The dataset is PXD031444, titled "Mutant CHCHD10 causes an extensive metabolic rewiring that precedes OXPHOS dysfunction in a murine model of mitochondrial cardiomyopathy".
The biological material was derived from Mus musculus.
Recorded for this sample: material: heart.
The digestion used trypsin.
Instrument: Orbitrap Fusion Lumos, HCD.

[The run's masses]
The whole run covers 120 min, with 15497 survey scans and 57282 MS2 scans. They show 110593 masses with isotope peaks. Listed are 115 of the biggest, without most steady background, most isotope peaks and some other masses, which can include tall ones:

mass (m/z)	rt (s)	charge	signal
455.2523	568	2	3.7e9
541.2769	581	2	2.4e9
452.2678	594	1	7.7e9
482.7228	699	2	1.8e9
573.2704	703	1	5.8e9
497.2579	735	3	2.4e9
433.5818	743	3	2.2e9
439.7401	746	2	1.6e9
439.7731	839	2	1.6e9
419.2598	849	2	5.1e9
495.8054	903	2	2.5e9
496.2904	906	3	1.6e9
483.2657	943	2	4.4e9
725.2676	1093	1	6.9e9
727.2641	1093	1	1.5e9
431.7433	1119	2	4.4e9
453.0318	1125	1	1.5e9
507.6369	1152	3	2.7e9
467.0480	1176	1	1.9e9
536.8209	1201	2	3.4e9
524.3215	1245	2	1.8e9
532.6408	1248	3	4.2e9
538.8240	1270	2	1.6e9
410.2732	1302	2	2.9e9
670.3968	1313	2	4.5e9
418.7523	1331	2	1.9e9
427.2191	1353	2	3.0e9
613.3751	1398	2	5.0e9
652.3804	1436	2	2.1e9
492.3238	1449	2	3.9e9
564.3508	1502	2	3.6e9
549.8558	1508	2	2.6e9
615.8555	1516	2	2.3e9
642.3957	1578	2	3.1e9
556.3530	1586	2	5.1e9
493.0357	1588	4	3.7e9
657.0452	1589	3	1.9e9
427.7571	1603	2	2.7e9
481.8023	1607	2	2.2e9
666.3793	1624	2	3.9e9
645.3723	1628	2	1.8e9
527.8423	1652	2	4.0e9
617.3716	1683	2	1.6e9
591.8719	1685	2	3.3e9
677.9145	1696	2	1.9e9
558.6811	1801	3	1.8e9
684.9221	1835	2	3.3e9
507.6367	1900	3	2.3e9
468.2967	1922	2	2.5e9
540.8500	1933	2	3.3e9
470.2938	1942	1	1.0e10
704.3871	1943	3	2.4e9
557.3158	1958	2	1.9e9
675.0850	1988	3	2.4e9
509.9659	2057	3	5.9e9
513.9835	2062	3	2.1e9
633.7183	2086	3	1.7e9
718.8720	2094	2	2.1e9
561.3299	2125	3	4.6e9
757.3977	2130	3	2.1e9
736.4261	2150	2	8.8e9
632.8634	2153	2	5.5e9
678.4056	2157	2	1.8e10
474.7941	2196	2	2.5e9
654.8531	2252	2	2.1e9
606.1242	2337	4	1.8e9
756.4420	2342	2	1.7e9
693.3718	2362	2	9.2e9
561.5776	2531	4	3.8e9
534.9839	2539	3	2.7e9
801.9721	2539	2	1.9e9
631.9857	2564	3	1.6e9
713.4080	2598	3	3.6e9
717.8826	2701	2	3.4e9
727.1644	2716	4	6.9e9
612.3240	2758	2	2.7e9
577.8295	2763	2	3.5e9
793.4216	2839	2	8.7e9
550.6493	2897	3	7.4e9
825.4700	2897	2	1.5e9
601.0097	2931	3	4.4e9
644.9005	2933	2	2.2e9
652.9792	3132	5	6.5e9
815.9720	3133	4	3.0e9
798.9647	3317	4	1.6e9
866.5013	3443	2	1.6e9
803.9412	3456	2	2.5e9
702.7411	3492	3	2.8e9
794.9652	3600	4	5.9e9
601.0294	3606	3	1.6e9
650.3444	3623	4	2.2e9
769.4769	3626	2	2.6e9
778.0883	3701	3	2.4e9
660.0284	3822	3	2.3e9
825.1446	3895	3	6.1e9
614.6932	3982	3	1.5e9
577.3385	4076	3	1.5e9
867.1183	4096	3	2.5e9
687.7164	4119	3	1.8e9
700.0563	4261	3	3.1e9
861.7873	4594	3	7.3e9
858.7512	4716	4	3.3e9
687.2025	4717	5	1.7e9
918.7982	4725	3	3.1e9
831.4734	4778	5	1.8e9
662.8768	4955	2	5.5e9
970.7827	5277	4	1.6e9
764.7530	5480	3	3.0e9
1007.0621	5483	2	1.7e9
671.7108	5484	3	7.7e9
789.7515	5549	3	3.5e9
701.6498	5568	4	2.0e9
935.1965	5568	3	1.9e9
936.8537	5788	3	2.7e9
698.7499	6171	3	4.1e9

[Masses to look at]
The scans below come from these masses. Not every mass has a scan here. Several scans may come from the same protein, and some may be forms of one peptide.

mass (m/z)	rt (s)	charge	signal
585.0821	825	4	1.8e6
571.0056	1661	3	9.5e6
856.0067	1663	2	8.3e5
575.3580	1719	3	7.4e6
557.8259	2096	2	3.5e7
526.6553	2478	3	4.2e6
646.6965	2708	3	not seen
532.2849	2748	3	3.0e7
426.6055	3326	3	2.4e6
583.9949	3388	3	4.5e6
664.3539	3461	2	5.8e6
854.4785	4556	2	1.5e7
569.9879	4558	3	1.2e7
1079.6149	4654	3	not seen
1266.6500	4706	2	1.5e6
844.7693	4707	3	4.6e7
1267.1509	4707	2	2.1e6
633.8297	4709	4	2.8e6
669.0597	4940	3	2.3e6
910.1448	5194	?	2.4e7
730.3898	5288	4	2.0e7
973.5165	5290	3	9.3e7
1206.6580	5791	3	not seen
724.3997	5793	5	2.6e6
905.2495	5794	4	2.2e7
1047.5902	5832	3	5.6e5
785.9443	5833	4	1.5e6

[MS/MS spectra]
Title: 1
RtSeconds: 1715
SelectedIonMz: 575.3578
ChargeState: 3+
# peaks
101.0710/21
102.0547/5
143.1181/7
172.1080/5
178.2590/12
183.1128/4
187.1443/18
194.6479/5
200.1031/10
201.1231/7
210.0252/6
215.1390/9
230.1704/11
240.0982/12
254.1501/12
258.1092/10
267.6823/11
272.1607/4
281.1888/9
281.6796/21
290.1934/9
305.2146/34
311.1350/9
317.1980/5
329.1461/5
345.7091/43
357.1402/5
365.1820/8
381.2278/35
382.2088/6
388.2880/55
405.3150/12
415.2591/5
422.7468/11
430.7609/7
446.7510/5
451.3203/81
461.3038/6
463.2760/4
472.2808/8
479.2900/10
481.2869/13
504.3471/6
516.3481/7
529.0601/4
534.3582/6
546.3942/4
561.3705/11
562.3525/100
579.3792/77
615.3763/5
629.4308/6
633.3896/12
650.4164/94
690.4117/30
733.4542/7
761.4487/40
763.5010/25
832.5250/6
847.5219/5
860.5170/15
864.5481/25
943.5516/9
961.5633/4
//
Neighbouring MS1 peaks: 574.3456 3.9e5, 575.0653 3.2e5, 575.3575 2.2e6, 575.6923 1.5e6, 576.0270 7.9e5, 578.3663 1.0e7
Sequence: K[+304.2071]EQAVTLAQK[+304.2071]
Estimated confidence: 90%
Not ruled out: [+304.2071]-KEQAVTLAQK[+304.2071], probability 5%
Peak identities for the first candidate: 562.3525 -> b2 | 650.4164 -> y3 | 451.3203 -> y1 | 579.3792 -> y2 | 345.7091 -> b3²⁺ | 761.4487 -> b4 | 381.2278 -> b4²⁺ | 305.2146 -> intact tag | 690.4117 -> b3 | 864.5481 -> y5 | 763.5010 -> y4 | 281.6796 -> b2²⁺ | 101.0710 -> imm Q | 187.1443 -> int TL-CO | 860.5170 -> b5 | 481.2869 -> b6²⁺ | 633.3896 -> y3-NH3 | 254.1501 -> int AVT-H2O | 405.3150 -> a1 | 240.0982 -> int EQ-H2O | 561.3705 -> y2-H2O | 200.1031 -> int QA | 258.1092 -> int EQ | 290.1934 -> y2²⁺ | 215.1390 -> int TL | 311.1350 -> int EQA-H2O | 943.5516 -> b6-H2O | 472.2808 -> b6-H2O²⁺ | 733.4542 -> a4 | 201.1231 -> int VT | 430.7609 -> b5²⁺ | 832.5250 -> a5 | 534.3582 -> a2 | 317.1980 -> y3-NH3²⁺ | 329.1461 -> int EQA | 102.0547 -> imm E | 172.1080 -> int QA-CO | 847.5219 -> y5-NH3 | 183.1128 -> int VT-H2O | 961.5633 -> b6 | 272.1607 -> int AVT

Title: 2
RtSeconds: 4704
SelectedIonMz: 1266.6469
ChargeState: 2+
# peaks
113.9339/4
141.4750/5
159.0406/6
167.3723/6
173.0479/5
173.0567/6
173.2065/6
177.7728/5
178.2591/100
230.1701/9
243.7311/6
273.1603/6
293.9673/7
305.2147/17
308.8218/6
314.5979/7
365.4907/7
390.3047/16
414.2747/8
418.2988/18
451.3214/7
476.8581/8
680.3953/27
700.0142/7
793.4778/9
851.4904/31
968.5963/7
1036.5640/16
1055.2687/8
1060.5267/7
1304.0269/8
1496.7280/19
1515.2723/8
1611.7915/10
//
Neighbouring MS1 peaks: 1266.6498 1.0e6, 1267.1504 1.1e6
Sequence: [+304.2071]-IFDLQDWSQEDERDK[+304.2071]
Estimated confidence: 90%
Peak identities: 851.4904 -> y4 | 680.3953 -> b3 | 1496.7280 -> y9 | 418.2988 -> b1 | 305.2147 -> intact tag | 390.3047 -> a1 | 1036.5640 -> b6 | 793.4778 -> b4 | 451.3214 -> y1

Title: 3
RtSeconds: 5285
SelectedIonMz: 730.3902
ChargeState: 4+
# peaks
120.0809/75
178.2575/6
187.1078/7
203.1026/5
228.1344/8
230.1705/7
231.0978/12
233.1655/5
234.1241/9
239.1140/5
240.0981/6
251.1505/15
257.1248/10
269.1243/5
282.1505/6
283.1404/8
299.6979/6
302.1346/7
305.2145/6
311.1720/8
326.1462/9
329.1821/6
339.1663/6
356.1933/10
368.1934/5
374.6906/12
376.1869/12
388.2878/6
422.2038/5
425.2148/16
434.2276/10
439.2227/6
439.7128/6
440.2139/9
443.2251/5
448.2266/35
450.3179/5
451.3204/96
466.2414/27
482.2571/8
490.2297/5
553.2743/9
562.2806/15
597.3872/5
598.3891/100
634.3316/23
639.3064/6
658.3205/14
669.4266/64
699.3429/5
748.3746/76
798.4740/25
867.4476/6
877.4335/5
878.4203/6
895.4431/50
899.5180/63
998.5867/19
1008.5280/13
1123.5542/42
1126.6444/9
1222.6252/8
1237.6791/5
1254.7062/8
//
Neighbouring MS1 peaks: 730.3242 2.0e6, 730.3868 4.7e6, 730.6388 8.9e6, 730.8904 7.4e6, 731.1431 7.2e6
Sequence: LHGGTPANFLDVGGGATVQQVTEAFK[+304.2071]
Estimated confidence: 99%
Peak identities: 598.3891 -> y2 | 451.3204 -> y1 | 748.3746 -> b8 | 120.0809 -> imm F | 669.4266 -> y3 | 899.5180 -> y5 | 895.4431 -> b9 | 1123.5542 -> b11 | 448.2266 -> b9²⁺ | 466.2414 -> b5 | 798.4740 -> y4 | 634.3316 -> b7 | 998.5867 -> y6 | 251.1505 -> b2 | 562.2806 -> b11²⁺ | 658.3205 -> int PANFLD | 1008.5280 -> b10 | 374.6906 -> b8²⁺ | 376.1869 -> int FLD | 231.0978 -> int TE | 257.1248 -> int QQ | 356.1933 -> int VQQ | 553.2743 -> b11-H2O²⁺ | 1126.6444 -> y7 | 1254.7062 -> y8 | 311.1720 -> int TVQ-H2O | 283.1404 -> int PAN | 1222.6252 -> b12 | 228.1344 -> int VQ | 302.1346 -> int TEA | 299.6979 -> y2²⁺ | 439.2227 -> b9-H2O²⁺ | 867.4476 -> a9 | 439.7128 -> b9-NH3²⁺ | 305.2145 -> intact tag | 878.4203 -> b9-NH3 | 282.1505 -> b6²⁺ | 329.1821 -> int TVQ | 203.1026 -> int TE-CO | 877.4335 -> b9-H2O | 1237.6791 -> y8-NH3 | 490.2297 -> int NFLD

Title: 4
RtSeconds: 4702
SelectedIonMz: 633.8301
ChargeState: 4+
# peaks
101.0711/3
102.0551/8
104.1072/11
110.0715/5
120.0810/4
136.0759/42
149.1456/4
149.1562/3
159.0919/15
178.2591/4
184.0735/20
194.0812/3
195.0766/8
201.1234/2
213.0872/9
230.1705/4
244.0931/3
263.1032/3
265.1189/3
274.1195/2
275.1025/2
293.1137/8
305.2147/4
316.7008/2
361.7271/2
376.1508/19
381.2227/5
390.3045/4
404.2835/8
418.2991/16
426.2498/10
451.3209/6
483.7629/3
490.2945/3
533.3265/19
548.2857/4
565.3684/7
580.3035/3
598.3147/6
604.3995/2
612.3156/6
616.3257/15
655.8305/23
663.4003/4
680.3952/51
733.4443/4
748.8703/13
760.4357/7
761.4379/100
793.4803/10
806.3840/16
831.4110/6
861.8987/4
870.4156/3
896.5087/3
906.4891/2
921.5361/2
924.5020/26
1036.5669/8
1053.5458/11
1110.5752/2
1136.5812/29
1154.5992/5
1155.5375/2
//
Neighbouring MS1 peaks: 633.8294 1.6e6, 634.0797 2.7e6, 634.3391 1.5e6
The same neutral mass as scan 2, at another charge and at about the same time. The peaks in common include that scan's b1, b3, b4, b6 and y1.
Sequence: [+304.2071]-IFDLQDWSQEDERDK[+304.2071]
Estimated confidence: 99%
Peak identities: 680.3952 -> b3 | 655.8305 -> y8²⁺ | 806.3840 -> y10²⁺ | 418.2991 -> b1 | 159.0919 -> imm W | 748.8703 -> y9²⁺ | 426.2498 -> y4²⁺ | 793.4803 -> b4 | 102.0551 -> imm E | 1036.5669 -> b6 | 565.3684 -> b2 | 451.3209 -> y1 | 612.3156 -> y7²⁺ | 120.0810 -> imm F | 861.8987 -> y11-NH3²⁺ | 305.2147 -> intact tag | 390.3045 -> a1 | 548.2857 -> y6²⁺ | 101.0711 -> imm Q | 870.4156 -> y11²⁺ | 483.7629 -> y5²⁺ | 921.5361 -> b5 | 361.7271 -> y3²⁺

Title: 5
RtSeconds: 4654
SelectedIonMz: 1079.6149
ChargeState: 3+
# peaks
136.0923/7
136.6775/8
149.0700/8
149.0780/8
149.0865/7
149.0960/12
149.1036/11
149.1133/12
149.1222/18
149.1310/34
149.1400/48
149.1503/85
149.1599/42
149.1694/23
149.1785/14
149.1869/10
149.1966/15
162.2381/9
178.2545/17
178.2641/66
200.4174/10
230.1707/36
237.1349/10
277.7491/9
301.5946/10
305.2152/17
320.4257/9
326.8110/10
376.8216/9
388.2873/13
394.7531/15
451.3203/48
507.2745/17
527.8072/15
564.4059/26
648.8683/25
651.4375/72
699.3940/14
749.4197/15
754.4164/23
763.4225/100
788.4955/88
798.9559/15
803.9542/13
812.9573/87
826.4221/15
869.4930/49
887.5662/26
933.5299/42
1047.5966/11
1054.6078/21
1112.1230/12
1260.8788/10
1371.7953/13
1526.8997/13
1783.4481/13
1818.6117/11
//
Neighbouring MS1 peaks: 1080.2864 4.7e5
Sequence: [+304.2071]-SDK[+304.2071]DLETQVIQLNEQVHSLK[+304.2071]
Estimated confidence: 99%
Peak identities: 763.4225 -> b8²⁺ | 788.4955 -> y4 | 812.9573 -> b9²⁺ | 651.4375 -> y3 | 869.4930 -> b10²⁺ | 451.3203 -> y1 | 933.5299 -> b11²⁺ | 887.5662 -> y5 | 564.4059 -> y2 | 648.8683 -> b6²⁺ | 754.4164 -> b8-H2O²⁺ | 1054.6078 -> b4 | 305.2152 -> intact tag | 507.2745 -> b2 | 527.8072 -> b4²⁺ | 394.7531 -> y4²⁺ | 699.3940 -> b7²⁺ | 1371.7953 -> y9 | 803.9542 -> b9-H2O²⁺ | 237.1349 -> int VH

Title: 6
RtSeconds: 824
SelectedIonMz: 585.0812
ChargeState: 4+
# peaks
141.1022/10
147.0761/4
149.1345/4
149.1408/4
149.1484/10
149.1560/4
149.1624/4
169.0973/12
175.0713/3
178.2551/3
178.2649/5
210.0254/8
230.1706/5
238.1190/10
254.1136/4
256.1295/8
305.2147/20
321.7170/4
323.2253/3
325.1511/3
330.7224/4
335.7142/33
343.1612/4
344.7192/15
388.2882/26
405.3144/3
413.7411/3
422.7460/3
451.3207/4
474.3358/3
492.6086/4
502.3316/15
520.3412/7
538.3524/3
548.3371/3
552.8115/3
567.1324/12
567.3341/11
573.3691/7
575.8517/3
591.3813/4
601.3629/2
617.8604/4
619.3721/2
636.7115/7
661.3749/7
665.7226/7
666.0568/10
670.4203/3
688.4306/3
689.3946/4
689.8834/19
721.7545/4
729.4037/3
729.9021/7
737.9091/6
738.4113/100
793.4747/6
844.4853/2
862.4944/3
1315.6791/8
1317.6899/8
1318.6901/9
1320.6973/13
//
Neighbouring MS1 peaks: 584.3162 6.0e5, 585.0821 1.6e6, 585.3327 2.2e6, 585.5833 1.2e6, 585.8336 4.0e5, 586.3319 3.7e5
Sequence: SSPASK[+304.2071]PGSTPSRPSSAK[+304.2071]
Estimated confidence: 98%
Peak identities: 738.4113 -> y12²⁺ | 305.2147 -> intact tag | 689.8834 -> y11²⁺ | 502.3316 -> int SK[+304.2071]-H2O | 169.0973 -> int PA | 567.3341 -> y8²⁺ | 666.0568 -> y14³⁺ M+1 | 141.1022 -> int PA-CO | 238.1190 -> int SPA-H2O | 256.1295 -> int SPA | 636.7115 -> y13³⁺ | 520.3412 -> int SK[+304.2071] | 729.9021 -> y12-NH3²⁺ | 661.3749 -> y10²⁺ | 665.7226 -> y14³⁺ | 793.4747 -> y5 | 617.8604 -> y9²⁺ | 721.7545 -> y16³⁺ | 451.3207 -> y1 | 689.3946 -> y15³⁺ | 591.3813 -> y3-H2O | 492.6086 -> y12³⁺ | 147.0761 -> a2 | 254.1136 -> b3-H2O | 343.1612 -> b4 | 862.4944 -> b6 | 729.4037 -> y12-H2O²⁺ | 688.4306 -> int PASK[+304.2071] | 325.1511 -> b4-H2O | 422.7460 -> b6-H2O²⁺ | 175.0713 -> b2 | 844.4853 -> b6-H2O

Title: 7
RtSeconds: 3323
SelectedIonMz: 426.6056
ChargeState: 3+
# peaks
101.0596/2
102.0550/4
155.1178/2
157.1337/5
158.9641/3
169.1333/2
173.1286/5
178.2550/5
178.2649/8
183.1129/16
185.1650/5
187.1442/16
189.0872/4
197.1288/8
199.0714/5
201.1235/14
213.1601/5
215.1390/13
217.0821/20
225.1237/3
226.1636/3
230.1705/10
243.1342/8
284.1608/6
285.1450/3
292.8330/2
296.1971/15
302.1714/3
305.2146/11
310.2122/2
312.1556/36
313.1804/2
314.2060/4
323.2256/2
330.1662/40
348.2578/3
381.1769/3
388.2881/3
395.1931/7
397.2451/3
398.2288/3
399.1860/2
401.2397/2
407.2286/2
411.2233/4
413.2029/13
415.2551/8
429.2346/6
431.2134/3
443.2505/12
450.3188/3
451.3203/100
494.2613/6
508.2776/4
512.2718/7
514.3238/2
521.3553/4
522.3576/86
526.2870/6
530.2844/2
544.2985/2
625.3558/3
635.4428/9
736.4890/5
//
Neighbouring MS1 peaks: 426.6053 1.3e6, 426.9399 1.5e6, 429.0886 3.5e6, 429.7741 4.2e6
Sequence: LSEIVTLAK[+304.2071]
Estimated confidence: 99%
Peak identities: 451.3203 -> y1 | 522.3576 -> y2 | 330.1662 -> b3 | 312.1556 -> b3-H2O | 217.0821 -> int SE | 183.1129 -> b2-H2O | 187.1442 -> int TL-CO | 296.1971 -> int IVT-H2O | 201.1235 -> b2 | 215.1390 -> int TL | 443.2505 -> b4 | 305.2146 -> intact tag | 635.4428 -> y3 | 415.2551 -> a4 | 197.1288 -> int TL-H2O | 243.1342 -> int EI | 429.2346 -> int SEIV | 173.1286 -> a2 | 736.4890 -> y4 | 199.0714 -> int SE-H2O | 213.1601 -> int IV | 185.1650 -> int IV-CO | 314.2060 -> int IVT | 102.0550 -> imm E | 189.0872 -> int SE-CO | 302.1714 -> a3 | 625.3558 -> b6-H2O | 225.1237 -> int EI-H2O | 226.1636 -> y1²⁺

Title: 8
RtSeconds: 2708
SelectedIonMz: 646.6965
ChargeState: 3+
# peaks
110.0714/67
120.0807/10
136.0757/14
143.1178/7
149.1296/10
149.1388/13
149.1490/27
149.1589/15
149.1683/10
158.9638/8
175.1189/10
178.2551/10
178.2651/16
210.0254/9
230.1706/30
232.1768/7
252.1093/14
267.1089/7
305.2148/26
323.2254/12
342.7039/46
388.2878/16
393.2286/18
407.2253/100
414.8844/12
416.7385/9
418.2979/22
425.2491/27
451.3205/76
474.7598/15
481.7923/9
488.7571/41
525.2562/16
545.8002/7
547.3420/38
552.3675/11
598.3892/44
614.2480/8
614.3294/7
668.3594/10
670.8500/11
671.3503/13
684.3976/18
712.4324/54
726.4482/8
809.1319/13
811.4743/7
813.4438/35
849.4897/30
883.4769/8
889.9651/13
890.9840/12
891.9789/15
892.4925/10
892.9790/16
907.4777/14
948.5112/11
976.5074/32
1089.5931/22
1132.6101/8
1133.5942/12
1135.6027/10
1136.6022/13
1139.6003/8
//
Sequence: [+304.2071]-LEHEYIHNFK[+304.2071]
Estimated confidence: 99%
Peak identities: 407.2253 -> b4²⁺ | 451.3205 -> y1 | 110.0714 -> imm H | 712.4324 -> y3 | 342.7039 -> b3²⁺ | 598.3892 -> y2 | 488.7571 -> b5²⁺ | 547.3420 -> b2 | 813.4438 -> b4 | 976.5074 -> b5 | 849.4897 -> y4 | 425.2491 -> y4²⁺ | 305.2148 -> intact tag | 1089.5931 -> b6 | 418.2979 -> b1 | 684.3976 -> b3 | 136.0757 -> imm Y | 252.1093 -> int HN | 671.3503 -> b8²⁺ M+1 | 948.5112 -> a5 | 670.8500 -> b8²⁺ | 120.0807 -> imm F | 416.7385 -> y4-NH3²⁺ | 481.7923 -> y5²⁺ | 267.1089 -> int EH

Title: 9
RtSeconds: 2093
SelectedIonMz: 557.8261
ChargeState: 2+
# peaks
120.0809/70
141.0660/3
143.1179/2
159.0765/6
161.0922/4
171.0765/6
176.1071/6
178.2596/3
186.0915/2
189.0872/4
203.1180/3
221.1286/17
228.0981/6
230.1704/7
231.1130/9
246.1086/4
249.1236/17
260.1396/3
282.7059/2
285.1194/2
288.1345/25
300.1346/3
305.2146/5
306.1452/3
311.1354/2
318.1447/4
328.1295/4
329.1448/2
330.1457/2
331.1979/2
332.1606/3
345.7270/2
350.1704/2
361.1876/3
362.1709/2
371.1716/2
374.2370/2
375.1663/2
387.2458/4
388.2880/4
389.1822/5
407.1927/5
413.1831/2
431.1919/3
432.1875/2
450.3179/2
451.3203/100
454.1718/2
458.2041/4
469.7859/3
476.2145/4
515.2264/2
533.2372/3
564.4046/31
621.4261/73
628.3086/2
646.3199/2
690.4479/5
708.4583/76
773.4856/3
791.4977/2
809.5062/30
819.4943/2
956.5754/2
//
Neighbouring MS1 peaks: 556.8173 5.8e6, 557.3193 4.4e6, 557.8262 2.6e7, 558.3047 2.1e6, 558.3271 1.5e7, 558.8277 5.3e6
Sequence: GTFTSGLK[+304.2071]
Estimated confidence: 99%
Peak identities: 451.3203 -> y1 | 708.4583 -> y4 | 621.4261 -> y3 | 120.0809 -> imm F | 564.4046 -> y2 | 809.5062 -> y5 | 288.1345 -> b3-H2O | 221.1286 -> int TF-CO | 249.1236 -> int TF | 231.1130 -> int TF-H2O | 159.0765 -> b2 | 171.0765 -> int TS-H2O | 228.0981 -> int TSG-H2O | 690.4479 -> y4-H2O | 407.1927 -> b4 | 389.1822 -> b4-H2O | 305.2146 -> intact tag | 246.1086 -> int TSG | 189.0872 -> int TS | 161.0922 -> int TS-CO | 476.2145 -> b5-H2O | 141.0660 -> b2-H2O | 469.7859 -> y6-H2O²⁺ | 533.2372 -> b6-H2O | 332.1606 -> int TFT-H2O | 306.1452 -> b3 | 646.3199 -> b7-H2O | 791.4977 -> y5-H2O | 345.7270 -> y4-H2O²⁺ | 956.5754 -> y6 | 350.1704 -> int TFT

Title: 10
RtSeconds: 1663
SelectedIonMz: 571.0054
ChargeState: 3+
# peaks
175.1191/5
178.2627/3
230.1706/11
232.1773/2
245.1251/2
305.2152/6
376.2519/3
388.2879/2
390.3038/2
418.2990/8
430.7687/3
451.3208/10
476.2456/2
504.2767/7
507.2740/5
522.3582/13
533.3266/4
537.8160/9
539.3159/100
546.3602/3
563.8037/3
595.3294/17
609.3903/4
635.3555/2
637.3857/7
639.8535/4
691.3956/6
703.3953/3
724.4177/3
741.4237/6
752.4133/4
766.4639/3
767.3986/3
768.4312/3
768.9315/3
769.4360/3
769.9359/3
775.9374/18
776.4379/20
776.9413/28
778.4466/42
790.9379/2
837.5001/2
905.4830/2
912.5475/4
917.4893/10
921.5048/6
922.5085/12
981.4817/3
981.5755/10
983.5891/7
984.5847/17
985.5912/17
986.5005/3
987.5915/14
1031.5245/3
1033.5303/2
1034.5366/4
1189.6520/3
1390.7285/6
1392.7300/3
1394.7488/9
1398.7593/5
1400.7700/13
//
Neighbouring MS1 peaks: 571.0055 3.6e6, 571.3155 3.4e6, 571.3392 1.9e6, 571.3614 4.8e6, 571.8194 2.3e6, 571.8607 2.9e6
Sequence: [+304.2071]-LQGTRVDDAK[+304.2071]
Estimated confidence: 90%
Peak identities: 595.3294 -> b8²⁺ | 522.3582 -> y2 | 451.3208 -> y1 | 537.8160 -> b7²⁺ | 418.2990 -> b1 | 637.3857 -> y3 | 305.2152 -> intact tag | 752.4133 -> y4 | 1189.6520 -> b8 | 546.3602 -> b2 | 430.7687 -> b5²⁺ | 390.3038 -> a1

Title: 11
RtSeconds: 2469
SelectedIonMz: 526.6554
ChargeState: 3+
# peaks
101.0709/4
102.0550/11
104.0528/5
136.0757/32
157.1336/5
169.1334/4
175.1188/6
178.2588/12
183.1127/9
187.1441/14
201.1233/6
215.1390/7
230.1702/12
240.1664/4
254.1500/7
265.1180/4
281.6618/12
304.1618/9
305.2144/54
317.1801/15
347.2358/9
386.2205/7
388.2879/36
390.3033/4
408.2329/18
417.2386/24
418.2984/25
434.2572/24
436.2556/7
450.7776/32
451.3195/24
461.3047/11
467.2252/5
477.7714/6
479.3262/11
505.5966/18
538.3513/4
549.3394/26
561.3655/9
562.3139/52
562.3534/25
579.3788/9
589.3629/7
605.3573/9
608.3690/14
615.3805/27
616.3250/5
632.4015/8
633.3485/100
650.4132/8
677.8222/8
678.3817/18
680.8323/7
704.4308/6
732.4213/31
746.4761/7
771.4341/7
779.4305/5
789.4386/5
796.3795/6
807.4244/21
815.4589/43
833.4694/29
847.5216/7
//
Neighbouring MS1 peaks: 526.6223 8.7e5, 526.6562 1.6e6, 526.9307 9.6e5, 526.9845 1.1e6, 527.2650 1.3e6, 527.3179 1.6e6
Sequence: [+304.2071]-EQAVT[-18.0106]LAQK[+304.2071]
Estimated confidence: 45%
Peak identities: 633.3485 -> b3 | 305.2144 -> intact tag | 562.3139 -> b2 | 815.4589 -> b5 | 732.4213 -> b4 | 562.3534 -> y2-NH3 | 451.3195 -> y1 | 434.2572 -> b1 | 102.0550 -> imm E | 579.3788 -> y2 | 605.3573 -> a3 | 561.3655 -> y2-H2O | 650.4132 -> y3 | 632.4015 -> y3-H2O | 254.1500 -> int AVT[-18.0106] | 746.4761 -> y4-NH3 | 704.4308 -> a4 | 616.3250 -> b3-NH3 | 101.0709 -> imm Q

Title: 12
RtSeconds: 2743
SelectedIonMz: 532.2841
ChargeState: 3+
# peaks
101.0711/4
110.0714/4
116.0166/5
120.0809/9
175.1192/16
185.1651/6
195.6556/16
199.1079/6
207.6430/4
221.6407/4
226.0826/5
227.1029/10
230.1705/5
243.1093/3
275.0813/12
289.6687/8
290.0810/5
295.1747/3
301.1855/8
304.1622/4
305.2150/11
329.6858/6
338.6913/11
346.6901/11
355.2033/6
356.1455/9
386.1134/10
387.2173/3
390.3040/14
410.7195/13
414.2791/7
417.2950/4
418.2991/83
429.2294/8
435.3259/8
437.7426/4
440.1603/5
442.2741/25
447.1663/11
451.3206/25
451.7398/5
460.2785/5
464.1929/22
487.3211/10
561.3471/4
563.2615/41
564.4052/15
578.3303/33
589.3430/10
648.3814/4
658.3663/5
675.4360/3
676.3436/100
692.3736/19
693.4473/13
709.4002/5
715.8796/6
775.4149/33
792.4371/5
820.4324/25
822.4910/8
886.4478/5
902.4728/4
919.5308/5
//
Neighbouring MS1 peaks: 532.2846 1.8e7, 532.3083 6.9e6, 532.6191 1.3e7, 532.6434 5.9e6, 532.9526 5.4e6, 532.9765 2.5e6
Sequence: [+304.2071]-IC[+57.0215]NQVLVC[+57.0215]ER
Estimated confidence: 99%
Peak identities: 676.3436 -> y5 | 418.2991 -> b1 | 563.2615 -> y4 | 578.3303 -> b2 | 775.4149 -> y6 | 820.4324 -> b4 | 464.1929 -> y3 | 692.3736 -> b3 | 175.1192 -> y1 | 390.3040 -> a1 | 275.0813 -> int C[+57.0215]N | 305.2150 -> intact tag | 447.1663 -> y3-NH3 | 792.4371 -> a4 | 290.0810 -> int C[+57.0215]E | 886.4478 -> y7-NH3 | 101.0711 -> imm Q | 902.4728 -> b5-NH3 | 304.1622 -> y2 | 243.1093 -> int NQ

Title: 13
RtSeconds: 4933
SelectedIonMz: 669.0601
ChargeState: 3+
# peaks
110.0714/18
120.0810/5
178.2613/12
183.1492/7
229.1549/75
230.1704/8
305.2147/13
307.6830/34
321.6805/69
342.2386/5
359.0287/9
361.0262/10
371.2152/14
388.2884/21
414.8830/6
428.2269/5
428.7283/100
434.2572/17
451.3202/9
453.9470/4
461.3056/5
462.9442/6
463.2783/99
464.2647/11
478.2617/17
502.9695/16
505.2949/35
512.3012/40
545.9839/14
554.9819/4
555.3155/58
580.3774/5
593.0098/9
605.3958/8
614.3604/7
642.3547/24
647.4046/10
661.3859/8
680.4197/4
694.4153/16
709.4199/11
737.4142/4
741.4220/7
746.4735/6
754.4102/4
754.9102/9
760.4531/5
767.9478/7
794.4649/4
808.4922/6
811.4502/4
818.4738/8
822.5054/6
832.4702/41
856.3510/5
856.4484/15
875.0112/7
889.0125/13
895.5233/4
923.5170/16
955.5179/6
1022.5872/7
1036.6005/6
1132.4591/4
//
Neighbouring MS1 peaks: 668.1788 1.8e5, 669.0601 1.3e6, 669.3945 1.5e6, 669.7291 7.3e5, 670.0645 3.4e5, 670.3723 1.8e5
Sequence: [+304.2071]-EAHVDVK[+304.2071]FQ[+0.9840]LPI
Estimated confidence: 99%
Peak identities: 428.7283 -> b5²⁺ | 229.1549 -> y2 | 321.6805 -> b3²⁺ | 832.4702 -> b9²⁺ | 505.2949 -> b2 | 642.3547 -> b3 | 110.0714 -> imm H | 434.2572 -> b1 | 478.2617 -> b6²⁺ | 694.4153 -> b7²⁺ | 856.4484 -> b5 | 371.2152 -> b4²⁺ | 305.2147 -> intact tag | 889.0125 -> b10²⁺ | 709.4199 -> int K[+304.2071]FQ[+0.9840] | 647.4046 -> int DVK[+304.2071] | 614.3604 -> a3 | 767.9478 -> b8²⁺ | 741.4220 -> b4 | 955.5179 -> b6 | 822.5054 -> int K[+304.2071]FQ[+0.9840]L | 808.4922 -> int VK[+304.2071]FQ[+0.9840] | 746.4735 -> int VDVK[+304.2071] | 120.0810 -> imm F | 580.3774 -> int K[+304.2071]F | 342.2386 -> y3

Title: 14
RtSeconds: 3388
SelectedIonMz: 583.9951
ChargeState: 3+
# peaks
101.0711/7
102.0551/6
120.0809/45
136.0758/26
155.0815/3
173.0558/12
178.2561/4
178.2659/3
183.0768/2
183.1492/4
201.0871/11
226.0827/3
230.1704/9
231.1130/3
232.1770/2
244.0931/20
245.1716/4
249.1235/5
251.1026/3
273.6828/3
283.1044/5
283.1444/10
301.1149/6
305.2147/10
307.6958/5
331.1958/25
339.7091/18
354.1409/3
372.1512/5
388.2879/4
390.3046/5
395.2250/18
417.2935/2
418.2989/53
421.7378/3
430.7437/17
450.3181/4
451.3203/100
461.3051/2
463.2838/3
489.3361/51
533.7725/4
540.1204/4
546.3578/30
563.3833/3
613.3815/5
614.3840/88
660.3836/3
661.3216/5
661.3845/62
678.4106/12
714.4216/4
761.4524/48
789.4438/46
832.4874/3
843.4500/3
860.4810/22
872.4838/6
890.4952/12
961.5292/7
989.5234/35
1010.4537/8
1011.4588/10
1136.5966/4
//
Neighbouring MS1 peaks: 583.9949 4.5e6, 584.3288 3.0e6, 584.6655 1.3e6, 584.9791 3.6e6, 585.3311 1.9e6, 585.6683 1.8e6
Sequence: [+304.2071]-LAGDQAEFYK[+304.2071]
Estimated confidence: 99%
Peak identities: 451.3203 -> y1 | 614.3840 -> y2 | 661.3845 -> b4 | 418.2989 -> b1 | 489.3361 -> b2 | 761.4524 -> y3 | 789.4438 -> b5 | 120.0809 -> imm F | 989.5234 -> b7 | 546.3578 -> b3 | 136.0758 -> imm Y | 860.4810 -> b6 | 244.0931 -> int DQ | 173.0558 -> int GD | 890.4952 -> y4 | 201.0871 -> int AE | 305.2147 -> intact tag | 961.5292 -> y5 | 101.0711 -> imm Q | 102.0551 -> imm E | 872.4838 -> y4-H2O | 301.1149 -> int GDQ | 372.1512 -> int AGDQ | 307.6958 -> y2²⁺ | 390.3046 -> a1 | 1136.5966 -> b8 | 832.4874 -> a6 | 843.4500 -> b6-NH3 | 183.0768 -> int AE-H2O

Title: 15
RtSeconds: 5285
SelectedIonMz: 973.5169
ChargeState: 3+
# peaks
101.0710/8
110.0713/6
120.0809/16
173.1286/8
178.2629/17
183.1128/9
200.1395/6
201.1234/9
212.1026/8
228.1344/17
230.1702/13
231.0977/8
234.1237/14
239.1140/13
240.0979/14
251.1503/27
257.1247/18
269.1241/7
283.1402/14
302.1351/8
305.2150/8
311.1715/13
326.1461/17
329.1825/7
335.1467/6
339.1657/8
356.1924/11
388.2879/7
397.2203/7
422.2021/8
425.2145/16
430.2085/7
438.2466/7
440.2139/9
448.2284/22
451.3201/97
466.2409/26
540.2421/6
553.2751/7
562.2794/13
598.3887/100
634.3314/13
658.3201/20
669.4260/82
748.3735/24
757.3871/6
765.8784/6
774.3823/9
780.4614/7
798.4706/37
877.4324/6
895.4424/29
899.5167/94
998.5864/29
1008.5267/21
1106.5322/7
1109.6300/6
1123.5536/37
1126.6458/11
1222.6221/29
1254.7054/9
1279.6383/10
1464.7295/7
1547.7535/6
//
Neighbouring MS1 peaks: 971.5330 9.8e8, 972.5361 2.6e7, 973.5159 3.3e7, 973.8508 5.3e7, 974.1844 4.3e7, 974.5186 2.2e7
The same neutral mass as scan 3, at another charge and at about the same time. Recurring here: that scan's y1, y2, y3, y4, y5, y6, y7 and y8.
Sequence: LHGGTPANFLDVGGGATVQQVTEAFK[+304.2071]
Estimated confidence: 99%
Peak identities: 598.3887 -> y2 | 451.3201 -> y1 | 899.5167 -> y5 | 669.4260 -> y3 | 1123.5536 -> b11 | 798.4706 -> y4 | 1222.6221 -> b12 | 998.5864 -> y6 | 895.4424 -> b9 | 251.1503 -> b2 | 466.2409 -> b5 | 748.3735 -> b8 | 448.2284 -> b9²⁺ | 1008.5267 -> b10 | 658.3201 -> int PANFLD | 257.1247 -> int QQ | 228.1344 -> int VQ | 120.0809 -> imm F | 283.1402 -> int PAN | 562.2794 -> b11²⁺ | 634.3314 -> b7 | 311.1715 -> int TVQ-H2O | 1126.6458 -> y7 | 356.1924 -> int VQQ | 1279.6383 -> b13 | 183.1128 -> int TV-H2O | 774.3823 -> b17-H2O²⁺ | 1254.7054 -> y8 | 201.1234 -> int TV | 305.2150 -> intact tag | 173.1286 -> int TV-CO | 302.1351 -> int TEA | 101.0710 -> imm Q | 231.0977 -> int TE | 1464.7295 -> b16 | 430.2085 -> int PANF | 438.2466 -> a5 | 553.2751 -> b11-H2O²⁺ | 1106.5322 -> b11-NH3 | 780.4614 -> y4-H2O | 329.1825 -> int TVQ | 110.0713 -> imm H | 1547.7535 -> b17-H2O | 877.4324 -> b9-H2O | 200.1395 -> int VQ-CO

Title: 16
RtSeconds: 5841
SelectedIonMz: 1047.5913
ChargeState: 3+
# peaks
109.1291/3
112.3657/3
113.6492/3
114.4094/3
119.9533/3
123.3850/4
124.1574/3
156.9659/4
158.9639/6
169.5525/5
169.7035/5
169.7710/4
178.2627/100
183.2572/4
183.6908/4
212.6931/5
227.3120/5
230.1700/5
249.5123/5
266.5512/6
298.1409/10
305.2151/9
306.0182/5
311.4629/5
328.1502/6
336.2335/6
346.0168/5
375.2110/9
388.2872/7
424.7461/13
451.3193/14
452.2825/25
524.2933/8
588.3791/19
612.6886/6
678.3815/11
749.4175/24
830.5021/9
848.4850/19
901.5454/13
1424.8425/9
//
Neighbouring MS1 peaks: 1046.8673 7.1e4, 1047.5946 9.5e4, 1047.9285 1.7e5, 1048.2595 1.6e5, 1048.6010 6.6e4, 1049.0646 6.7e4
Sequence: [+304.2071]-FPEAVQAAGLTPETPAEILALEHK[+304.2071]
Estimated confidence: 90%
Peak identities: 452.2825 -> b1 | 749.4175 -> b4 | 848.4850 -> b5 | 588.3791 -> y2 | 451.3193 -> y1 | 901.5454 -> y5 | 678.3815 -> b3 | 298.1409 -> int PEA | 1424.8425 -> y10 | 305.2151 -> intact tag | 830.5021 -> y4 | 328.1502 -> int TPE

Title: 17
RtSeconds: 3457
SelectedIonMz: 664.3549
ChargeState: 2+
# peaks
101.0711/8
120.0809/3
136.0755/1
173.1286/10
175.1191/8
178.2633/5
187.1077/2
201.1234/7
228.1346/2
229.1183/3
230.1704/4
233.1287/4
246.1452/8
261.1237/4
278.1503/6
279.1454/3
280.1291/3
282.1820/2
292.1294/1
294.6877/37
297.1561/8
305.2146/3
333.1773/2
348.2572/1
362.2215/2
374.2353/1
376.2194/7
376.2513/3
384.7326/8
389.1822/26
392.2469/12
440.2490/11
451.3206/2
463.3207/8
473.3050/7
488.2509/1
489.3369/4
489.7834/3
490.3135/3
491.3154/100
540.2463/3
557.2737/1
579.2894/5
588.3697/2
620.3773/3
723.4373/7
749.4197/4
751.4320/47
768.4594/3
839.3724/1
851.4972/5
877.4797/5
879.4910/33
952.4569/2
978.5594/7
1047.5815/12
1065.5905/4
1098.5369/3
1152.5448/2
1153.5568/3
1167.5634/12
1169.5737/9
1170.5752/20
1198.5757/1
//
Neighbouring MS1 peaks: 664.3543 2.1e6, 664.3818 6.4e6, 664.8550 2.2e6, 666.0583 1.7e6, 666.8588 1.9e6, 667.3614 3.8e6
Sequence: [+304.2071]-ALMEQFER
Estimated confidence: 90%
Peak identities: 101.0711 -> imm Q | 175.1191 -> y1 | 877.4797 -> b5 | 579.2894 -> y4 | 489.3369 -> b2 | 749.4197 -> b4 | 620.3773 -> b3 | 120.0809 -> imm F | 376.2513 -> b1 | 305.2146 -> intact tag | 952.4569 -> y7 | 348.2572 -> a1 | 839.3724 -> y6

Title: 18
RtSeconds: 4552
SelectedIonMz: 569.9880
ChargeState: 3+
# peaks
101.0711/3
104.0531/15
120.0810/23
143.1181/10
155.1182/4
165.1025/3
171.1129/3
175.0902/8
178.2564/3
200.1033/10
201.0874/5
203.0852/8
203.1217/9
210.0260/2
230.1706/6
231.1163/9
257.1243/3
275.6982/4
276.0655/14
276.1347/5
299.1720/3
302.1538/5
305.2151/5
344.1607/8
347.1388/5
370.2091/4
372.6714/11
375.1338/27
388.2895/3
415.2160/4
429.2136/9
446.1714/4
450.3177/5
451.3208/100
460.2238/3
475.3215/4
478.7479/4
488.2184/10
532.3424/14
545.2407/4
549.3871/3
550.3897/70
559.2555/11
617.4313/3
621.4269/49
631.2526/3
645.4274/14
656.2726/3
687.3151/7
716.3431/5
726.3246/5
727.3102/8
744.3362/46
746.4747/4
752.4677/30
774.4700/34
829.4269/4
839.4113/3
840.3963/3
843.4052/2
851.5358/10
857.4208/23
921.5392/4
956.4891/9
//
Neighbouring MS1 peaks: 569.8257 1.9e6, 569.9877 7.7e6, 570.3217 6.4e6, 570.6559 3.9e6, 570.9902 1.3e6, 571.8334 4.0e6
Sequence: C[+57.0215]DVIAQGIVMAVK[+304.2071]
Estimated confidence: 99%
Peak identities: 451.3208 -> y1 | 550.3897 -> y2 | 621.4269 -> y3 | 744.3362 -> b7 | 774.4700 -> y12²⁺ | 752.4677 -> y4 | 375.1338 -> b3 | 857.4208 -> b8 | 104.0531 -> imm M | 276.0655 -> b2 | 559.2555 -> b5 | 488.2184 -> b4 | 851.5358 -> y5 | 143.1181 -> int GI-CO | 200.1033 -> int AQ | 231.1163 -> int VM | 956.4891 -> b9 | 203.1217 -> int VM-CO | 203.0852 -> int MA | 175.0902 -> int MA-CO | 727.3102 -> b7-NH3 | 687.3151 -> b6 | 305.2151 -> intact tag | 347.1388 -> a3 | 716.3431 -> a7 | 726.3246 -> b7-H2O | 302.1538 -> int VMA | 829.4269 -> a8 | 370.2091 -> int IAQG | 275.6982 -> y2²⁺ | 839.4113 -> b8-H2O | 840.3963 -> b8-NH3 | 460.2238 -> a4 | 171.1129 -> int GI | 257.1243 -> int AQG | 101.0711 -> imm Q | 299.1720 -> int QGI

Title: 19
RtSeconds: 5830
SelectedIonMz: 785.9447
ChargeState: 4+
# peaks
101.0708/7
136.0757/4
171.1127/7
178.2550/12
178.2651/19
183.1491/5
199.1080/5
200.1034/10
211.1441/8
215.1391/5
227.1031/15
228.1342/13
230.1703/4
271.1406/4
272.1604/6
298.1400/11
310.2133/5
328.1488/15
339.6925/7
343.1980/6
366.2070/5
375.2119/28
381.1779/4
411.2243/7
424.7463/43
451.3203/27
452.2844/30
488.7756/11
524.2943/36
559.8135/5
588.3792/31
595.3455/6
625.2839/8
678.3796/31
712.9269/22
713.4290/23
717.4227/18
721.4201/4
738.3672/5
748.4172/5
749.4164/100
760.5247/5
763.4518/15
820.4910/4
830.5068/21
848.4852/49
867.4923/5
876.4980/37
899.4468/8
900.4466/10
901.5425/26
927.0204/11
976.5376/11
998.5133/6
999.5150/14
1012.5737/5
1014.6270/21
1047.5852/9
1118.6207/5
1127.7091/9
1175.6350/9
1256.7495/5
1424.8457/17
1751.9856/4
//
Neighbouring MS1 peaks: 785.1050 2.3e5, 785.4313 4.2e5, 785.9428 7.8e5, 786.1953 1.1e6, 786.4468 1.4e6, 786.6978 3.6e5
The same neutral mass as scan 16, in a different charge state and at about the same time. The peaks in common include that scan's b3, b4, b5, y1, y2, y4, y5 and y10.
Sequence: [+304.2071]-FPEAVQAAGLTPETPAEILALEHK[+304.2071]
Estimated confidence: 99%
Peak identities: 749.4164 -> b4 | 848.4852 -> b5 | 876.4980 -> y13²⁺ | 678.3796 -> b3 | 588.3792 -> y2 | 452.2844 -> b1 | 451.3203 -> y1 | 901.5425 -> y5 | 713.4290 -> y10²⁺ M+1 | 712.9269 -> y10²⁺ | 1014.6270 -> y6 | 830.5068 -> y4 | 717.4227 -> y3 | 1424.8457 -> y10 | 227.1031 -> int PE | 763.4518 -> y11²⁺ | 328.1488 -> int TPE | 228.1342 -> int VQ | 298.1400 -> int PEA | 927.0204 -> y14²⁺ | 976.5376 -> b6 | 200.1034 -> int QA | 1127.7091 -> y7 | 1047.5852 -> b7 | 1175.6350 -> b9 | 625.2839 -> int PETPAE | 411.2243 -> int PAEI | 101.0708 -> imm Q | 171.1127 -> int AV | 272.1604 -> int GLT | 343.1980 -> int AGLT | 595.3455 -> int PAEILA | 1118.6207 -> b8 | 867.4923 -> y13-H2O²⁺ | 215.1391 -> int LT | 1256.7495 -> y8 | 199.1080 -> int TP | 721.4201 -> a4 | 271.1406 -> int QAA | 820.4910 -> a5 | 1751.9856 -> y13

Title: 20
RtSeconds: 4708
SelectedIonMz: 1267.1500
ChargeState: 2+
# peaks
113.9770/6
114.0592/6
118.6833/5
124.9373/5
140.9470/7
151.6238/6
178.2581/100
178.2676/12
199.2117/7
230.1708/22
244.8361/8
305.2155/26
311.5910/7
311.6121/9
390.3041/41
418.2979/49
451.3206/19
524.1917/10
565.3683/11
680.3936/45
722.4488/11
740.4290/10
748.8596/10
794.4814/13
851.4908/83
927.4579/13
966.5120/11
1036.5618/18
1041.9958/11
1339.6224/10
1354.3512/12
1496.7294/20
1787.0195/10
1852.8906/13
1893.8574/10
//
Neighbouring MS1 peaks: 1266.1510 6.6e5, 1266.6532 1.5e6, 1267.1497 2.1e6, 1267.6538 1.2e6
Sequence: [+304.2071]-IFDLQDWSQEDERDK[+304.2071] selected as M+1
Estimated confidence: 99%
Peak identities: 851.4908 -> y4 | 418.2979 -> b1 | 680.3936 -> b3 | 390.3041 -> a1 | 305.2155 -> intact tag | 1496.7294 -> y9 | 451.3206 -> y1 | 1036.5618 -> b6 | 1852.8906 -> y12 | 966.5120 -> y5 | 565.3683 -> b2 | 722.4488 -> y3

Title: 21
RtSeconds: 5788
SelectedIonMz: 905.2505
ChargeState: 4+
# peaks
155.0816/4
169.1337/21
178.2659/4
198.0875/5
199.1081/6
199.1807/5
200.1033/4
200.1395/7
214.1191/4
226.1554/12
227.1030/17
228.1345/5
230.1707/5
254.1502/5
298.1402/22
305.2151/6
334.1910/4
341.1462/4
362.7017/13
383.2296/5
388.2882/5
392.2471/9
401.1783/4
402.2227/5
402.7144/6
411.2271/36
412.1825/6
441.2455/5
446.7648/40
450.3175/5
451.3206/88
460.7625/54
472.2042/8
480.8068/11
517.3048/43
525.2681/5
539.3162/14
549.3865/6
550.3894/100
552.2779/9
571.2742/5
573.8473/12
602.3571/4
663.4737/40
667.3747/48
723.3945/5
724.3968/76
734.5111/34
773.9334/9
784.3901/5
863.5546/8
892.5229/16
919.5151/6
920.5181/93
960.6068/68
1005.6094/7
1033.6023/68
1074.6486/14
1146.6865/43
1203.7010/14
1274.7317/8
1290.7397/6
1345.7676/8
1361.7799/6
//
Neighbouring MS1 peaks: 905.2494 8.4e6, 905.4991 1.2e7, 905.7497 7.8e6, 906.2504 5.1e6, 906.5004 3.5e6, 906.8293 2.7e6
Sequence: [+304.2071]-SFQGPVLIGSAQGGVNIEDVAAENPEAIVK[+304.2071]
Estimated confidence: 99%
Peak identities: 550.3894 -> y2 | 920.5181 -> b6 | 451.3206 -> y1 | 724.3968 -> b4 | 960.6068 -> y6 | 1033.6023 -> b7 | 667.3747 -> b3 | 1146.6865 -> b8 | 663.4737 -> y3 | 411.2271 -> int PEAI | 734.5111 -> y4 | 298.1402 -> int PEA | 227.1030 -> int PE | 892.5229 -> a6 | 1203.7010 -> b9 | 1074.6486 -> y7 | 539.3162 -> b2 | 480.8068 -> y6²⁺ | 392.2471 -> b1 | 863.5546 -> y5 | 472.2042 -> int NIED | 1345.7676 -> y10 | 1274.7317 -> y9 | 1005.6094 -> a7 | 200.1395 -> int NI-CO | 199.1081 -> int PE-CO | 1290.7397 -> b10 | 412.1825 -> int AENP | 305.2151 -> intact tag | 1361.7799 -> b11 | 228.1345 -> int NI | 254.1502 -> int GPV | 200.1033 -> int AQ | 214.1191 -> int VN | 155.0816 -> int GP | 341.1462 -> int ENP

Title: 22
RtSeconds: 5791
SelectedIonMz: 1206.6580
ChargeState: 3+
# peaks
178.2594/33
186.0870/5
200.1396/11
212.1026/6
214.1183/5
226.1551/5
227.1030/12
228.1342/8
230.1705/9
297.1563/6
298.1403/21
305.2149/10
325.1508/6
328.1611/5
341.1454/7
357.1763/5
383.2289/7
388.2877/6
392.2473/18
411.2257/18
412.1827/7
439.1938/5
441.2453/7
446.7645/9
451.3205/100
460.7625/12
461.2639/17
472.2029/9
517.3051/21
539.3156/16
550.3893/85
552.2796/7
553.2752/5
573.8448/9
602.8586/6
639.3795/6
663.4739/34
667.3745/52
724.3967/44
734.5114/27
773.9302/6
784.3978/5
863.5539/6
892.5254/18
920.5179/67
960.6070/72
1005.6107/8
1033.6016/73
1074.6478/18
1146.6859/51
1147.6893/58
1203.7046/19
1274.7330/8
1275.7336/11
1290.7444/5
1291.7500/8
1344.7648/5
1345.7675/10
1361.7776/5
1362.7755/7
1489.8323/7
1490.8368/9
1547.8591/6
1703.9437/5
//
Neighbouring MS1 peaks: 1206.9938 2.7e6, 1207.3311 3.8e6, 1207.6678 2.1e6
Same neutral mass as scan 21, in a different charge state and at about the same time. Recurring here: scan 21's y2, y3, y4, y5, y6, y7, y9 and y10.
Sequence: [+304.2071]-SFQGPVLIGSAQGGVNIEDVAAENPEAIVK[+304.2071]
Estimated confidence: 99%
Peak identities: 451.3205 -> y1 | 550.3893 -> y2 | 1033.6016 -> b7 | 960.6070 -> y6 | 920.5179 -> b6 | 1147.6893 -> b8 M+1 | 667.3745 -> b3 | 1146.6859 -> b8 | 724.3967 -> b4 | 663.4739 -> y3 | 734.5114 -> y4 | 298.1403 -> int PEA | 1203.7046 -> b9 | 1074.6478 -> y7 | 392.2473 -> b1 | 411.2257 -> int PEAI | 892.5254 -> a6 | 539.3156 -> b2 | 227.1030 -> int PE | 200.1396 -> int NI-CO | 1275.7336 -> y9 M+1 | 305.2149 -> intact tag | 1345.7675 -> y10 | 472.2029 -> int NIED | 1490.8368 -> b12 M+1 | 228.1342 -> int NI | 1005.6107 -> a7 | 1274.7330 -> y9 | 412.1827 -> int AENP | 341.1454 -> int ENP | 1489.8323 -> b12 | 1362.7755 -> b11 M+1 | 212.1026 -> int NP | 863.5539 -> y5 | 639.3795 -> a3 | 1361.7776 -> b11 | 214.1183 -> int VN | 186.0870 -> int QG | 328.1611 -> int GGVN | 1290.7444 -> b10 | 357.1763 -> int NIE

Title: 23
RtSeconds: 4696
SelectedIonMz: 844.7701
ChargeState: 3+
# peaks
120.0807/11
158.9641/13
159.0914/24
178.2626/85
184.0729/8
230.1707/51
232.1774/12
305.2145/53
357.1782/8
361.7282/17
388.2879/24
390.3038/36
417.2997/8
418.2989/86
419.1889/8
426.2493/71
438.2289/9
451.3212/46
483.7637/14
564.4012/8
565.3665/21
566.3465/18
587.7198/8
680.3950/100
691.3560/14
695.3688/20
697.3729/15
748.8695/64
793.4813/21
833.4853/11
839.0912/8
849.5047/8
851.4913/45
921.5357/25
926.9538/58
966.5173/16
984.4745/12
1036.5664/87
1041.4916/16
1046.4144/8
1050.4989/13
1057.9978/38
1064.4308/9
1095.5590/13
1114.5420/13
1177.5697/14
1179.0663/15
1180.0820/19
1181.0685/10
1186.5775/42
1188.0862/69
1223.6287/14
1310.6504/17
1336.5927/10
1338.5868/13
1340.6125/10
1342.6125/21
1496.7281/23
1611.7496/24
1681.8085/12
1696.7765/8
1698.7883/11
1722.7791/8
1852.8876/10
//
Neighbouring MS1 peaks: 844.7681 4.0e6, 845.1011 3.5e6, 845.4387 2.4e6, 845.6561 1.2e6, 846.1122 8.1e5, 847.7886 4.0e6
Same neutral mass as scan 4, in a different charge state and at about the same time. The peaks in common include that scan's b4, b5, b6, y1, y3²⁺, y4²⁺, y5²⁺ and y9²⁺.
Sequence: [+304.2071]-IFDLQDWSQEDERDK[+304.2071]
Estimated confidence: 99%
Peak identities: 680.3950 -> b3 | 1036.5664 -> b6 | 418.2989 -> b1 | 426.2493 -> y4²⁺ | 748.8695 -> y9²⁺ | 926.9538 -> y12²⁺ | 305.2145 -> intact tag | 451.3212 -> y1 | 851.4913 -> y4 | 1057.9978 -> y14²⁺ | 390.3038 -> a1 | 921.5357 -> b5 | 1611.7496 -> y10 | 159.0914 -> imm W | 1496.7281 -> y9 | 793.4813 -> b4 | 565.3665 -> b2 | 566.3465 -> y2 | 1310.6504 -> y8 | 361.7282 -> y3²⁺ | 1041.4916 -> b14²⁺ | 966.5173 -> y5 | 483.7637 -> y5²⁺ | 1223.6287 -> y7 | 1095.5590 -> y6 | 984.4745 -> y13²⁺ | 1681.8085 -> b11 | 833.4853 -> y4-H2O | 120.0807 -> imm F | 1852.8876 -> y12 | 839.0912 -> precursor-NH3³⁺ | 1722.7791 -> y11-NH3 | 357.1782 -> int DLQ

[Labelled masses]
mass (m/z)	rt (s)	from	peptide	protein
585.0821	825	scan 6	SSPASK[+304.2071]PGSTPSRPSSAK[+304.2071]	Mapre2
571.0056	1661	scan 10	[+304.2071]-LQGTRVDDAK[+304.2071]	Sucla2
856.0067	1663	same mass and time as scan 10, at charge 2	[+304.2071]-LQGTRVDDAK[+304.2071]	Sucla2
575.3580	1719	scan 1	K[+304.2071]EQAVTLAQK[+304.2071] (site uncertain)	Sucla2
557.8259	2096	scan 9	GTFTSGLK[+304.2071]	Sucla2
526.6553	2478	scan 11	[+304.2071]-EQAVT[-18.0106]LAQK[+304.2071] (only a guess)	Sucla2, if the peptide is right
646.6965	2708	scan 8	[+304.2071]-LEHEYIHNFK[+304.2071]	Mapre2 (or a close relative)
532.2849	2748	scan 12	[+304.2071]-IC[+57.0215]NQVLVC[+57.0215]ER	Sucla2
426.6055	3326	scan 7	LSEIVTLAK[+304.2071]	Sucla2
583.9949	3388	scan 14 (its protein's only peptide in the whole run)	[+304.2071]-LAGDQAEFYK[+304.2071]	Oxa1l (rests on one peptide)
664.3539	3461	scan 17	[+304.2071]-ALMEQFER	Thnsl2
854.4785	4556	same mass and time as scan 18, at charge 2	C[+57.0215]DVIAQGIVMAVK[+304.2071]	Sucla2
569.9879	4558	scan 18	C[+57.0215]DVIAQGIVMAVK[+304.2071]	Sucla2
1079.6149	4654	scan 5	[+304.2071]-SDK[+304.2071]DLETQVIQLNEQVHSLK[+304.2071]	Mapre2
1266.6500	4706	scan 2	[+304.2071]-IFDLQDWSQEDERDK[+304.2071]	Sucla2
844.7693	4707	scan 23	[+304.2071]-IFDLQDWSQEDERDK[+304.2071]	Sucla2
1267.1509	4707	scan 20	[+304.2071]-IFDLQDWSQEDERDK[+304.2071] selected as M+1	Sucla2
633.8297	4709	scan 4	[+304.2071]-IFDLQDWSQEDERDK[+304.2071]	Sucla2
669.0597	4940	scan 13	[+304.2071]-EAHVDVK[+304.2071]FQ[+0.9840]LPI	Sucla2
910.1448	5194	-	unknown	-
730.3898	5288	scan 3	LHGGTPANFLDVGGGATVQQVTEAFK[+304.2071]	Sucla2
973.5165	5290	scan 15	LHGGTPANFLDVGGGATVQQVTEAFK[+304.2071]	Sucla2
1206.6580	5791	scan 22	[+304.2071]-SFQGPVLIGSAQGGVNIEDVAAENPEAIVK[+304.2071]	Sucla2
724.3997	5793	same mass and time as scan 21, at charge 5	[+304.2071]-SFQGPVLIGSAQGGVNIEDVAAENPEAIVK[+304.2071]	Sucla2
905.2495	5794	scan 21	[+304.2071]-SFQGPVLIGSAQGGVNIEDVAAENPEAIVK[+304.2071]	Sucla2
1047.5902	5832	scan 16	[+304.2071]-FPEAVQAAGLTPETPAEILALEHK[+304.2071]	Thnsl2
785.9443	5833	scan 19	[+304.2071]-FPEAVQAAGLTPETPAEILALEHK[+304.2071]	Thnsl2

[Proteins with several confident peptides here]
- Scans 1, 2, 3, 4, 7, 9, 10, 12, 13, 15, 18, 20, 21, 22 and 23: 10 peptides of Succinate--CoA ligase [ADP-forming] subunit beta, mitochondrial (Sucla2, Q9Z2I9). These scans cover residues 109-116, 151-160, 176-205, 216-225, 288-302, 337-362, 384-396, 408-417 and 443-463 of its 463 residues. Scan 11 may belong here too.
- Scans 5, 6 and 8: 3 peptides of Microtubule-associated protein RP/EB family member 2 (Mapre2, Q8R001). These scans cover residues 109-118, 207-224 and 235-254 of its 326 residues. 1 of the peptides could also come from a close relative.
- Scans 16, 17 and 19: 2 peptides of Threonine synthase-like 2 (Thnsl2, Q80W22). These scans cover residues 339-346 and 423-446 of its 483 residues.